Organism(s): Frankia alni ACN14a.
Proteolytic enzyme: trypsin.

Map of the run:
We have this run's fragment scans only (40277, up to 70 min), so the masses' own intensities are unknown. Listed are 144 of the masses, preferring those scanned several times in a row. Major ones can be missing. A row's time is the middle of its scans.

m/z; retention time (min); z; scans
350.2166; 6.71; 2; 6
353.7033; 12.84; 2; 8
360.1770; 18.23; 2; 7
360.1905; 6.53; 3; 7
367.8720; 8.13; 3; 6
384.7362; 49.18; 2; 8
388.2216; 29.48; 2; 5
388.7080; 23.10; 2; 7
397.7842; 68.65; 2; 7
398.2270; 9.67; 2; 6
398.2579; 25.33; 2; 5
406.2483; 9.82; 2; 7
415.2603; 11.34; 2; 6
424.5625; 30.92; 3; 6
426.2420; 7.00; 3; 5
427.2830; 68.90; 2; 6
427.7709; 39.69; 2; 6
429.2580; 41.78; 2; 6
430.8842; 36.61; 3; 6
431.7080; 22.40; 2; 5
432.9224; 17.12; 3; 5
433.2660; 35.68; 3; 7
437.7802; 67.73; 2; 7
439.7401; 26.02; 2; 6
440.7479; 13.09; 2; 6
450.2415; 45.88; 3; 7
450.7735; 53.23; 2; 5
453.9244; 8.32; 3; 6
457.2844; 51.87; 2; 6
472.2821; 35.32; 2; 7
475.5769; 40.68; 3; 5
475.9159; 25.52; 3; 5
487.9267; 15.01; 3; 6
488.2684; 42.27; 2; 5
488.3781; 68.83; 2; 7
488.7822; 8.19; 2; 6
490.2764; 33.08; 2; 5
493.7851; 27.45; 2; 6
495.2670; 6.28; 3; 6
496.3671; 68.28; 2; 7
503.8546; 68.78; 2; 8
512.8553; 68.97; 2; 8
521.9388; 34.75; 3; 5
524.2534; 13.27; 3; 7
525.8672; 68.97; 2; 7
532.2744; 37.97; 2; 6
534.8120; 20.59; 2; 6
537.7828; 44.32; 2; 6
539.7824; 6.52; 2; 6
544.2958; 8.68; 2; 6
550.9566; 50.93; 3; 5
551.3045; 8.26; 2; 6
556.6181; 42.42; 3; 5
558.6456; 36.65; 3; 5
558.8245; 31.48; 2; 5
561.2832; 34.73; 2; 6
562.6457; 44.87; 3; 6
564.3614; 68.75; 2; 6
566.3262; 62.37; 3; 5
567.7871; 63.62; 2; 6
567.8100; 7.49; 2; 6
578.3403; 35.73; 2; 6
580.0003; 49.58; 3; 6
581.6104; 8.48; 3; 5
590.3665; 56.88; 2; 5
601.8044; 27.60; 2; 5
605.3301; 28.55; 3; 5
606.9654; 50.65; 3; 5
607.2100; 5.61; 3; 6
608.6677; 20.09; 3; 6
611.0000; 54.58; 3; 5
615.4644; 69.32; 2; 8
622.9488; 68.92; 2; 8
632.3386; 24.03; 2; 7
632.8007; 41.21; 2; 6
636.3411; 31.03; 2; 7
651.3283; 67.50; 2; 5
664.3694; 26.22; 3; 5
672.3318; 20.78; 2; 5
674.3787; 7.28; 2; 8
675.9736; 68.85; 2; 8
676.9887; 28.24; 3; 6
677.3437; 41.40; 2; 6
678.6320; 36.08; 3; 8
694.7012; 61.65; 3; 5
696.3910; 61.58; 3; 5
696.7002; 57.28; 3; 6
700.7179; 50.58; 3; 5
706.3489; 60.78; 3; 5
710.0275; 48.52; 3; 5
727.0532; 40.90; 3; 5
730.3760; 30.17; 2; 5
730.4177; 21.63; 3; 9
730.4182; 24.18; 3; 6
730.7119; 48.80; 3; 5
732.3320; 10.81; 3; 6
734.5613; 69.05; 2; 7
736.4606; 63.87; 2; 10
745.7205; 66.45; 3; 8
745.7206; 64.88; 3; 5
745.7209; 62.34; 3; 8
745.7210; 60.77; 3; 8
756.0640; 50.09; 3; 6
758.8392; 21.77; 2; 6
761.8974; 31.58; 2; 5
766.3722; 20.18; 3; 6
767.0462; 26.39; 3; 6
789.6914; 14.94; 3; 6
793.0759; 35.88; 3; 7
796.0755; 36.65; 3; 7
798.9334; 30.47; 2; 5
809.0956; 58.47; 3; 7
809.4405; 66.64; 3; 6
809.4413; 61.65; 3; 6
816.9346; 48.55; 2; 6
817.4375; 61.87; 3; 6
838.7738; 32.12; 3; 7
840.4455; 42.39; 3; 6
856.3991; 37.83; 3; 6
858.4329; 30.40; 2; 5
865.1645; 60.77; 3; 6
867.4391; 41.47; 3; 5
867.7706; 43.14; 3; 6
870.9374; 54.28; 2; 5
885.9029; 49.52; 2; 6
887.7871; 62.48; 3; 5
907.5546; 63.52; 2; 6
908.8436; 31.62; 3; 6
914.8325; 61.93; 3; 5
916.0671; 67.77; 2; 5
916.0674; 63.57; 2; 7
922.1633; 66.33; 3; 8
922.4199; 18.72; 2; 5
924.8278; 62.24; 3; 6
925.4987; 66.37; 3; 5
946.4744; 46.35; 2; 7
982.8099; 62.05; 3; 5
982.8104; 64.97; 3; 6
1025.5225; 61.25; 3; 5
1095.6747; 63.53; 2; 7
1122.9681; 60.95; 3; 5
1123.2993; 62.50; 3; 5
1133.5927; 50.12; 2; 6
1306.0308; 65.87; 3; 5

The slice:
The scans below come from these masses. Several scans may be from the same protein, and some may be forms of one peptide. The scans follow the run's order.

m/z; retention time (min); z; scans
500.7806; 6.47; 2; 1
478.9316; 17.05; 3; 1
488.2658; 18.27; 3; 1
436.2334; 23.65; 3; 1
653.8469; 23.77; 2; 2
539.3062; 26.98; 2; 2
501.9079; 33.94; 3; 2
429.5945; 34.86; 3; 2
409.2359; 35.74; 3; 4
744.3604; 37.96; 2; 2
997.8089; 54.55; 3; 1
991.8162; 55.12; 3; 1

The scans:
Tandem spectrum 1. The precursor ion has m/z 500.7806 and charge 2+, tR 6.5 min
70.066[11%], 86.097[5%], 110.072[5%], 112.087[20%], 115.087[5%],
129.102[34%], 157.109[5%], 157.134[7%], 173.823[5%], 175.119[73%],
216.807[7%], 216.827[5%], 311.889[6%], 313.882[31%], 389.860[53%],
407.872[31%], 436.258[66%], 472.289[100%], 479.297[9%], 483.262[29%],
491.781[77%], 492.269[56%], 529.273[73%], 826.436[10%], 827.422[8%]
Peak labels: 175.119: y1, 472.289: y4, 436.258: y7^2, 529.273: b4, 826.436: b7, 157.109: y1-H2O, 491.781: precursor-H2O^2, 492.269: precursor-NH3^2, 70.066: immonium P, 86.097: immonium L/I, 112.087: immonium R-NH3
Top hit: EKRDPISR - fairly high, 85%
From: Large ribosomal subunit protein bL19 (rplS, Q0RDP5)

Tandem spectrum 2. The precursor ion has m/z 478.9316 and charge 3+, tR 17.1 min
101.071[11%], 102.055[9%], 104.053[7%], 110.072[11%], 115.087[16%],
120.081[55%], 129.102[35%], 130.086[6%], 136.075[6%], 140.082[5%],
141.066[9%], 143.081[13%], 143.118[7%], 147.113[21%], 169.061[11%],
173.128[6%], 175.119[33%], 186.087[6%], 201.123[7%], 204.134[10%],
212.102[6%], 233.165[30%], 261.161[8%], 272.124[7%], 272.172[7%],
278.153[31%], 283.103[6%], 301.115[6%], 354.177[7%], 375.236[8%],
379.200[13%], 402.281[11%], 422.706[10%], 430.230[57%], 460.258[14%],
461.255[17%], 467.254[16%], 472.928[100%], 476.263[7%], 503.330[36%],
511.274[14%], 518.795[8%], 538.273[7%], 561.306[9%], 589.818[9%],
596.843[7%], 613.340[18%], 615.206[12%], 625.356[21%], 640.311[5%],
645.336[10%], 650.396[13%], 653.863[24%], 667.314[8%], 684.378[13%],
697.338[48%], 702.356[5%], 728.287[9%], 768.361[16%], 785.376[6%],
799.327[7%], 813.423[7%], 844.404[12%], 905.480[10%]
Peak labels: 147.113: y1, 402.281: y3, 503.330: y4, 650.396: y5, 518.795: y8^2, 596.843: y10^2, 625.356: y11^2, 653.863: y12^2, 186.087: b2, 278.153: b6^2, 785.376: b8, 129.102: y1-H2O, 130.086: y1-NH3, 169.061: b2-NH3, 283.103: b4-NH3, 538.273: b6-NH3, 667.314: b7-NH3, 768.361: b8-NH3, 101.071: a1, 472.928: precursor-H2O^3, 173.128: int TV-CO, 201.123: int TV, 102.055: immonium E, 120.081: immonium F
Top hit: QGGGVRETFTVRK - high, 99%
From: Large ribosomal subunit protein bL19 (rplS, Q0RDP5)

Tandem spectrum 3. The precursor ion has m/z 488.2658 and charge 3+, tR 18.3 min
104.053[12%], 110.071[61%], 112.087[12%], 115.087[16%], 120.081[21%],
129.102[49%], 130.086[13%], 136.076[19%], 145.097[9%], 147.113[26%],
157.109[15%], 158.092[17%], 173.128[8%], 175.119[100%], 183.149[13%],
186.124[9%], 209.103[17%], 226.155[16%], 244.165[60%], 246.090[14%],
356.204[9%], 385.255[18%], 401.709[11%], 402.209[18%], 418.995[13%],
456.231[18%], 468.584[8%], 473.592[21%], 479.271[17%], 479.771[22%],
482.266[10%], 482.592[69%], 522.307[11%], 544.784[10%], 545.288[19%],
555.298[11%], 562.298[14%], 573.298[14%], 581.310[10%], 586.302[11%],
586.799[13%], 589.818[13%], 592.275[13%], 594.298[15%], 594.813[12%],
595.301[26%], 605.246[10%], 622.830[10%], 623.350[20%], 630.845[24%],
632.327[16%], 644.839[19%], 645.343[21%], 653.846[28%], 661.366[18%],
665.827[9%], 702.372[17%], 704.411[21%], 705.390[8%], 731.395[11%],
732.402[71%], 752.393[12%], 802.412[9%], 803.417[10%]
Peak labels: 175.119: y1, 522.307: y4, 623.350: y5, 752.393: y6, 589.818: y11^2, 653.846: y12^2, 456.231: b5, 555.298: b6, 356.204: b7^2, 544.784: b10^2, 595.301: b11^2, 644.839: b12^2, 157.109: y1-H2O, 158.092: y1-NH3, 586.302: b11-H2O^2, 586.799: b11-NH3^2, 482.266: precursor-H2O^3, 482.592: precursor-NH3^3, 112.087: immonium R-NH3, 120.081: immonium F, 645.343: b12^2 iso1
Top hit: RQGGGVRETFTVR - high, 99%
From: Large ribosomal subunit protein bL19 (rplS, Q0RDP5)

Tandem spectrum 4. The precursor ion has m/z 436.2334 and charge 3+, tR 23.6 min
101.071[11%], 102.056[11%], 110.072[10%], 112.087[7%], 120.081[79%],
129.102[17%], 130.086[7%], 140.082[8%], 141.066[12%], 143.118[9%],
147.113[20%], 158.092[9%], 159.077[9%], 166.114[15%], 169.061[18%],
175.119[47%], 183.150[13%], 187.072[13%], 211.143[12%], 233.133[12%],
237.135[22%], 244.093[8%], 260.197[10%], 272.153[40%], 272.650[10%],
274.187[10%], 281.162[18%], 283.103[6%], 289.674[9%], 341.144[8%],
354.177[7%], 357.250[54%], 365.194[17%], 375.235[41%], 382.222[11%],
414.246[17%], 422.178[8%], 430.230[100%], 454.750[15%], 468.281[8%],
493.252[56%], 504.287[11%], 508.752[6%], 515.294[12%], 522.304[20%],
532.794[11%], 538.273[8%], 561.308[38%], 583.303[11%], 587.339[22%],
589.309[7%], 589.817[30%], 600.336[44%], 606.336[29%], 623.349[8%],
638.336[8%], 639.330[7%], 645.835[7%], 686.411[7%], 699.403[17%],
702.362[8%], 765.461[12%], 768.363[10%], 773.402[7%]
Relative to scan 2, this peptide measures about 128.09 Da lighter. Moved by the same mass, divided by the ion's charge: that scan's y3 to 274.187 (y2 here), y4 to 375.235 (y3 here), y5 to 522.304 (y4 here), y8^2 to 454.750 (y7^2 here), y10^2 to 532.794 (y9^2 here).
Peak labels: 175.119: y1, 274.187: y2, 375.235: y3, 522.304: y4, 623.349: y5, 454.750: y7^2, 504.287: y8^2, 532.794: y9^2, 561.308: y10^2, 589.817: y11^2, 169.061: b2-NH3, 283.103: b4-NH3, 538.273: b6-NH3, 768.363: b8-NH3, 101.071: a1, 158.092: a2, 430.230: precursor-H2O^3, 102.056: immonium E, 112.087: immonium R-NH3, 120.081: immonium F
Top hit: QGGGVRETFTVR - high, 99%
From: Large ribosomal subunit protein bL19 (rplS, Q0RDP5)
Probable co-eluting peptide: VHQQLVNEPLK [z=3] - 147.113: y1, 237.135: b2, 260.197: y2, 357.250: y3, 365.194: b3, 493.252: b4, 600.336: y5, 606.336: b5, 699.403: y6

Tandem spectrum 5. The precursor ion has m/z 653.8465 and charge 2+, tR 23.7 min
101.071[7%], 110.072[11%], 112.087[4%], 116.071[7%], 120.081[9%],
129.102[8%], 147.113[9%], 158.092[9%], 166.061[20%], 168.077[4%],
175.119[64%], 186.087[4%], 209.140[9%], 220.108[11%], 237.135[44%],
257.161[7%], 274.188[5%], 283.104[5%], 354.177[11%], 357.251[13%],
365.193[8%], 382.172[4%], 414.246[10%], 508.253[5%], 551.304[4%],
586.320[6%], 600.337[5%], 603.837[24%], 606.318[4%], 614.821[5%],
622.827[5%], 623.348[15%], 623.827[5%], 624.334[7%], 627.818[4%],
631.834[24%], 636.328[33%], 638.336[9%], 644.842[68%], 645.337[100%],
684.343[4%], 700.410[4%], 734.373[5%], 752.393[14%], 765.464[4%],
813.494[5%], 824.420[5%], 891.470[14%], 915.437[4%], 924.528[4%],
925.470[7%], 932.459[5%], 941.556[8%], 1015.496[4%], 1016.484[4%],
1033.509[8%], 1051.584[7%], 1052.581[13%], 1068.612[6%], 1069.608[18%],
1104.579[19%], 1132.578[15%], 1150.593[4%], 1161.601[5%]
Same neutral mass as scan 4, at another charge and at about the same time. Recurring here: that scan's y1, y2 and y5.
Peak labels: 175.119: y1, 274.188: y2, 623.348: y5, 752.393: y6, 186.087: b2, 684.343: b7, 932.459: b9, 1033.509: b10, 1132.578: b11, 257.161: y2-NH3, 891.470: y7-NH3, 1104.579: y10-NH3, 1161.601: y11-NH3, 168.077: b2-H2O, 283.104: b4-NH3, 382.172: b5-NH3, 915.437: b9-NH3, 1015.496: b10-H2O, 1016.484: b10-NH3, 508.253: b10-H2O^2, 101.071: a1, 158.092: a2, 644.842: precursor-H2O^2, 645.337: precursor-NH3^2, 112.087: immonium R-NH3, 120.081: immonium F
Top hit: QGGGVRETFTVR - high, 99%
From: Large ribosomal subunit protein bL19 (rplS, Q0RDP5)
Probable co-eluting peptide: VHQQLVNEPLK [z=2] - 147.113: y1, 237.135: b2, 357.251: y3, 365.193: b3, 600.337: y5, 1068.612: y9

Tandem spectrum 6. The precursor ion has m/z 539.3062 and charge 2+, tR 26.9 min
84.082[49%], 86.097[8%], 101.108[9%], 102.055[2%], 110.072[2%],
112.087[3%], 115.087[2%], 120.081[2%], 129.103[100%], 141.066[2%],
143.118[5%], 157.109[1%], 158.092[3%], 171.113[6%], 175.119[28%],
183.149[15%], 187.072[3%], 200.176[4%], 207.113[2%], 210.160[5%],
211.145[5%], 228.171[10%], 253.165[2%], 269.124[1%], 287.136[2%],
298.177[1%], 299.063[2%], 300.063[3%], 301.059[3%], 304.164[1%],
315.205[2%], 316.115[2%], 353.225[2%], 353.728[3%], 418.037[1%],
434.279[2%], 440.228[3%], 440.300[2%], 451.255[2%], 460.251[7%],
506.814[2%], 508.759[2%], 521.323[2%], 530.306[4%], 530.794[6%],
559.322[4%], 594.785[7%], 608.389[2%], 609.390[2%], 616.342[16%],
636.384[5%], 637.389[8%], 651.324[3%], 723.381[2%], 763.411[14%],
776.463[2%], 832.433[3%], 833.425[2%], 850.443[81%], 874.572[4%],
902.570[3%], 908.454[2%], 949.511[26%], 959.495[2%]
Peak labels: 175.119: y1, 304.164: y2, 460.251: y4, 559.322: y5, 616.342: y6, 763.411: y7, 850.443: y8, 949.511: y9, 228.171: b2, 315.205: b3, 157.109: y1-H2O, 158.092: y1-NH3, 287.136: y2-NH3, 832.433: y8-H2O, 210.160: b2-H2O, 211.145: b2-NH3, 298.177: b3-NH3, 101.108: a1, 200.176: a2, 530.306: precursor-H2O^2, 530.794: precursor-NH3^2, 84.082: immonium K-NH3, 102.055: immonium E, 112.087: immonium R-NH3, 120.081: immonium F
Top hit: KVSFGVGVER - high, 99%
From: Large ribosomal subunit protein bL19 (rplS, Q0RDP5)

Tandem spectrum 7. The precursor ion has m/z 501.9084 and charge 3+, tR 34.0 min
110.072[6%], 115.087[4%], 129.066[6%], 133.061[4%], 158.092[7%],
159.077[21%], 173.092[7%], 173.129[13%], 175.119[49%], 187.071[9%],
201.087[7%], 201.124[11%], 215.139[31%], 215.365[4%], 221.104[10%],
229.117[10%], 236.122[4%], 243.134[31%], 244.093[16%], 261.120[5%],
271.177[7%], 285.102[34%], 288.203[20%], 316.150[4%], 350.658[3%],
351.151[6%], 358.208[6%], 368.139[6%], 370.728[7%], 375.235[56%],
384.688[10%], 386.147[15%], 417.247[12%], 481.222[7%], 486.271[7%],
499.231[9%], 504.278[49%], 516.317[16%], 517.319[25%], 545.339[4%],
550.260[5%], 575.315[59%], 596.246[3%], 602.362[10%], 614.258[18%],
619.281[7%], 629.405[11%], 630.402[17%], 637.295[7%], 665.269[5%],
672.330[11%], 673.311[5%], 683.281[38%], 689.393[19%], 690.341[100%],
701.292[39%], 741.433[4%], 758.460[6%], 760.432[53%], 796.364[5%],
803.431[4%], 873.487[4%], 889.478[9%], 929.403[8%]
Peak labels: 175.119: y1, 288.203: y2, 375.235: y3, 504.278: y4, 575.315: y5, 690.341: y6, 803.431: y7, 285.102: b2, 386.147: b3, 499.231: b4, 614.258: b5, 701.292: b6, 351.151: b6^2, 929.403: b8, 158.092: y1-NH3, 271.177: y2-NH3, 358.208: y3-NH3, 486.271: y4-H2O, 672.330: y6-H2O, 673.311: y6-NH3, 221.104: b2-CH4SO, 368.139: b3-H2O, 481.222: b4-H2O, 550.260: b5-CH4SO, 596.246: b5-H2O, 637.295: b6-CH4SO, 683.281: b6-H2O, 796.364: b7-H2O, 159.077: int DA-CO, 173.092: int AE-CO, 173.129: int SL-CO, 187.071: int DA, 201.087: int AE, 201.124: int SL, 215.139: int TL, 229.117: int LD, 316.150: int LDS, 110.072: immonium H
Top hit: M(+15.99)HTLDSLDAESLR - high, 99%
From: Large ribosomal subunit protein bL19 (rplS, Q0RDP5)

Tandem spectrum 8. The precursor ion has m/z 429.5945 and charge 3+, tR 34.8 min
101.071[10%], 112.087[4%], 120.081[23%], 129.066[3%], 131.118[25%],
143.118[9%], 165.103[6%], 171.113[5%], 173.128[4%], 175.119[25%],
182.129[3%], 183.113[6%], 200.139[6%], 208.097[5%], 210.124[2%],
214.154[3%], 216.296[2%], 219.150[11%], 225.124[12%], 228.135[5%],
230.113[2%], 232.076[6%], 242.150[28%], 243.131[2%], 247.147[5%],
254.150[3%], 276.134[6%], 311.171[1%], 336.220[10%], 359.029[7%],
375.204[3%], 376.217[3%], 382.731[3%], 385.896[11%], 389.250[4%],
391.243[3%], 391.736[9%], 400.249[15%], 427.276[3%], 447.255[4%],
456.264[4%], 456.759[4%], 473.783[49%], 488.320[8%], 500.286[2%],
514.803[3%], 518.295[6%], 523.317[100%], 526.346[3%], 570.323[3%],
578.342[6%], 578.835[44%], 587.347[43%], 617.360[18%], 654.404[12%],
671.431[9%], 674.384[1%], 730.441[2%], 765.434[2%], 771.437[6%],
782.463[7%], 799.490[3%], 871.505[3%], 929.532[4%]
Peak labels: 175.119: y1, 671.431: y6, 336.220: y6^2, 799.490: y7, 400.249: y7^2, 473.783: y8^2, 523.317: y9^2, 587.347: y10^2, 242.150: b2, 427.276: y3-NH3, 526.346: y4-NH3, 654.404: y6-NH3, 782.463: y7-NH3, 391.736: y7-NH3^2, 929.532: y8-NH3, 514.803: y9-NH3^2, 578.835: y10-NH3^2, 225.124: b2-NH3, 214.154: a2, 143.118: int AV-CO, 171.113: int AV, 200.139: int QV-CO, 219.150: int VF-CO, 228.135: int QV, 247.147: int VF, 276.134: int FQ, 375.204: int QVF, 101.071: immonium Q, 112.087: immonium R-NH3, 120.081: immonium F
Top hit: IQVFQGAVIRR - high, 99%
From: Large ribosomal subunit protein bL19 (rplS, Q0RDP5)
Probable co-eluting peptide: GAIEVLTR [z=2] - 129.066: b2, 389.250: y3, 488.320: y4, 617.360: y5, 730.441: y6

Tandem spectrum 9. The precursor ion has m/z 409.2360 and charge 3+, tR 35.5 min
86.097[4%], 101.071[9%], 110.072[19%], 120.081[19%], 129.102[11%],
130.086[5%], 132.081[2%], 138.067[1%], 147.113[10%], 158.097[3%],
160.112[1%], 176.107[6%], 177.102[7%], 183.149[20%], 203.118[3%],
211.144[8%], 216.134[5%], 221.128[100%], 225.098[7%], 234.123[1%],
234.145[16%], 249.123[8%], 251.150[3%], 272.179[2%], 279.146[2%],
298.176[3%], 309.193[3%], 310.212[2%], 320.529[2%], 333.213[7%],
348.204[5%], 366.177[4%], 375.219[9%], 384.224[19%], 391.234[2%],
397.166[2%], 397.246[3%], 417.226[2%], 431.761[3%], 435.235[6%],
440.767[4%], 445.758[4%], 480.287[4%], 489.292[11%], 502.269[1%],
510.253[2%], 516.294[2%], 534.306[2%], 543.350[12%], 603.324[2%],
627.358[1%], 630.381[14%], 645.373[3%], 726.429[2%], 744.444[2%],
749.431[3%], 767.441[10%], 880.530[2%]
Peak labels: 147.113: y1, 234.145: y2, 333.213: y3, 543.350: y5, 272.179: y5^2, 630.381: y6, 767.441: y7, 384.224: y7^2, 880.530: y8, 440.767: y8^2, 489.292: y9^2, 249.123: b2, 129.102: y1-H2O, 130.086: y1-NH3, 216.134: y2-H2O, 749.431: y7-H2O, 375.219: y7-H2O^2, 431.761: y8-H2O^2, 480.287: y9-H2O^2, 221.128: a2, 183.149: int PL-CO, 211.144: int PL, 225.098: int HS, 251.150: int LH, 298.176: int SPI, 310.212: int PIV, 348.204: int PLH, 397.246: int SPIV, 435.235: int PLHS, 645.373: int PLHSPI, 86.097: immonium L/I, 110.072: immonium H, 120.081: immonium F
Top hit: TFPLHSPIVSK - high, 99%
From: Large ribosomal subunit protein bL19 (rplS, Q0RDP5)

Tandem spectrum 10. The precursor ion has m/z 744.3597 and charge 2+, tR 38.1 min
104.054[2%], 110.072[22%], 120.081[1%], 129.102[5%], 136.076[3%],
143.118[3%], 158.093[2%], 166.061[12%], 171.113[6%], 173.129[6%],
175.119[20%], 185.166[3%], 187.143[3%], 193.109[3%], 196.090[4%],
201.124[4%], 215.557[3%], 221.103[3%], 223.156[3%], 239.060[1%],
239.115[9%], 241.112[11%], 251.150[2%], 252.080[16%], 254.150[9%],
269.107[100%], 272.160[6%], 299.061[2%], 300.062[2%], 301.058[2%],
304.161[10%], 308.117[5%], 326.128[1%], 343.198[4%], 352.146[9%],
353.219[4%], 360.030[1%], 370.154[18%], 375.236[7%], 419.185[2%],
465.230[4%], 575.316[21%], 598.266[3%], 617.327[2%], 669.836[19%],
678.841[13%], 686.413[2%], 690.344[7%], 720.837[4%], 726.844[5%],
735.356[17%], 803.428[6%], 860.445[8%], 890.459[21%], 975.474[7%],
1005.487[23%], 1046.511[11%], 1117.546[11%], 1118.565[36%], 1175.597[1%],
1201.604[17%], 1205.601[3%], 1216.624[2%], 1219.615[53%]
Against scan 7, the neutral mass is about 16.00 Da lighter. Recurring here: scan 7's y1, y3, y5, y6 and y7. Moved by the same mass: scan 7's b2 to 269.107, b3 to 370.154, b5 to 598.266.
Peak labels: 175.119: y1, 375.236: y3, 575.316: y5, 690.344: y6, 803.428: y7, 890.459: y8, 1005.487: y9, 1118.565: y10, 1219.615: y11, 678.841: y12^2, 269.107: b2, 370.154: b3, 598.266: b5, 158.093: y1-NH3, 1201.604: y11-H2O, 669.836: y12-H2O^2, 352.146: b3-H2O, 465.230: b4-H2O, 241.112: a2, 735.356: precursor-H2O^2, 173.129: int SL-CO, 201.124: int SL, 221.103: int HT-H2O, 239.115: int HT, 104.054: immonium M, 110.072: immonium H
Top hit: MHTLDSLDAESLR - high, 99%
From: Large ribosomal subunit protein bL19 (rplS, Q0RDP5)

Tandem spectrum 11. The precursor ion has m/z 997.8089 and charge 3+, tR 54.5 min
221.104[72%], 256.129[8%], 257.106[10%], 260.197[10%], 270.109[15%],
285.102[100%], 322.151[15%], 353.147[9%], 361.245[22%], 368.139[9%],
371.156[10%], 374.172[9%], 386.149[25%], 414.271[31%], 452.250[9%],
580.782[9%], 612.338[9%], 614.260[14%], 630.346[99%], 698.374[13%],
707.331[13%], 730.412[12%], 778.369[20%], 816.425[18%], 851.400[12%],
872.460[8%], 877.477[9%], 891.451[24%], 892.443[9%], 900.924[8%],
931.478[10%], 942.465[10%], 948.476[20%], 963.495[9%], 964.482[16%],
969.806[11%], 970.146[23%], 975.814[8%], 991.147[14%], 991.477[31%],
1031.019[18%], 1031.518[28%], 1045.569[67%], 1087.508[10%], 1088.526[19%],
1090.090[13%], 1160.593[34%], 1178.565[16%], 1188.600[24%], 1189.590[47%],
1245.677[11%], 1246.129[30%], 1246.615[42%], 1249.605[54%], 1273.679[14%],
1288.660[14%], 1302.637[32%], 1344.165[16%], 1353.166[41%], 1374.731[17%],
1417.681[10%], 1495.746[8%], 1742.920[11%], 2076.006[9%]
Peak labels: 260.197: y2, 361.245: y3, 630.346: y6, 816.425: y7, 963.495: y8, 1189.590: y10, 1288.660: y11, 1031.019: y18^2, 1088.526: y19^2, 1188.600: y21^2, 1302.637: y23^2, 1353.166: y24^2, 285.102: b2, 386.149: b3, 614.260: b5, 900.924: b16^2, 1087.508: b19^2, 612.338: y6-H2O, 1344.165: y24-H2O^2, 221.104: b2-CH4SO, 322.151: b3-CH4SO, 368.139: b3-H2O, 257.106: a2, 975.814: precursor-CH4SO^3, 991.147: precursor-H2O^3, 991.477: precursor-NH3^3, 270.109: int PGD, 371.156: int PGDT, 374.172: int PEF, 1031.518: y18^2 iso1
Top hit: M(+15.99)HTLDSLDAESLRTDVPEFWPGDTLK selected as M+2 - fairly high, 90%
From: Large ribosomal subunit protein bL19 (rplS, Q0RDP5)

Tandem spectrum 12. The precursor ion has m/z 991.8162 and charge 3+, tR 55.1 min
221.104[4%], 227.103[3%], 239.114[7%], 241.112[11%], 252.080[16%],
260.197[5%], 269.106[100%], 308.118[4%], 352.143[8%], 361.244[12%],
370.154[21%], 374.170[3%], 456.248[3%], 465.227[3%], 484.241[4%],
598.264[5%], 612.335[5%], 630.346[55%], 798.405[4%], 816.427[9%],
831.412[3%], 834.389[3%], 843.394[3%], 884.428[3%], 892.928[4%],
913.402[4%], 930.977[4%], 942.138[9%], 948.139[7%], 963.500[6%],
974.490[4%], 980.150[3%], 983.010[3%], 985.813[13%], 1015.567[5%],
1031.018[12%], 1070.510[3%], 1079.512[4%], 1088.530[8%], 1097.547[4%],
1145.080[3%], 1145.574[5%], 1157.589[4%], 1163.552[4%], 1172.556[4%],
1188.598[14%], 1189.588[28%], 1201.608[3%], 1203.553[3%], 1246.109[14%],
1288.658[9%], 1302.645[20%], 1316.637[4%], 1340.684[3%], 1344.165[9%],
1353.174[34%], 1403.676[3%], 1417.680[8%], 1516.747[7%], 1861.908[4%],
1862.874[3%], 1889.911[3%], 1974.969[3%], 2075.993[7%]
Compared with scan 10, the neutral mass is about 1485.72 Da heavier. The peaks in common include that scan's b2, b3 and b5.
Peak labels: 260.197: y2, 361.244: y3, 630.346: y6, 816.427: y7, 963.500: y8, 1189.588: y10, 1288.658: y11, 1403.676: y12, 930.977: y16^2, 1031.018: y18^2, 1088.530: y19^2, 1145.080: y20^2, 1188.598: y21^2, 1246.109: y22^2, 1302.645: y23^2, 1353.174: y24^2, 948.139: y25^3, 269.106: b2, 370.154: b3, 598.264: b5, 913.402: b8, 843.394: b15^2, 892.928: b16^2, 1079.512: b19^2, 1172.556: b20^2, 612.335: y6-H2O, 1344.165: y24-H2O^2, 352.143: b3-H2O, 465.227: b4-H2O, 834.389: b15-H2O^2, 1070.510: b19-H2O^2, 1163.552: b20-H2O^2, 241.112: a2, 985.813: precursor-H2O^3, 221.104: int HT-H2O, 227.103: int PE, 239.114: int HT, 374.170: int PEF, 484.241: int PGDTL, 1145.574: y20^2 iso1
Top hit: MHTLDSLDAESLRTDVPEFWPGDTLK - high, 99%
From: Large ribosomal subunit protein bL19 (rplS, Q0RDP5)

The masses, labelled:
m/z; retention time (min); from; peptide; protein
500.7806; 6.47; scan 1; EKRDPISR; rplS
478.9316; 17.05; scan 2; QGGGVRETFTVRK; rplS
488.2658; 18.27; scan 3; RQGGGVRETFTVR; rplS
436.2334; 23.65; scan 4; QGGGVRETFTVR; rplS
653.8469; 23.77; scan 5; QGGGVRETFTVR; rplS
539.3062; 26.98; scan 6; KVSFGVGVER; rplS
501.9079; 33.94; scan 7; M(+15.99)HTLDSLDAESLR; rplS
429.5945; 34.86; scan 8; IQVFQGAVIRR; rplS
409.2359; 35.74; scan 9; TFPLHSPIVSK; rplS
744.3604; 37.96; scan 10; MHTLDSLDAESLR; rplS
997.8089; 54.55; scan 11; M(+15.99)HTLDSLDAESLRTDVPEFWPGDTLK selected as M+2; rplS
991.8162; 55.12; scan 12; MHTLDSLDAESLRTDVPEFWPGDTLK; rplS

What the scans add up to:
- Scans 1, 2, 3, 4, 5, 6, 7, 8, 9, 10, 11 and 12: 9 peptides of Large ribosomal subunit protein bL19 (rplS, Q0RDP5). These scans cover residues 1-26, 39-82 and 111-118 of its 118 residues.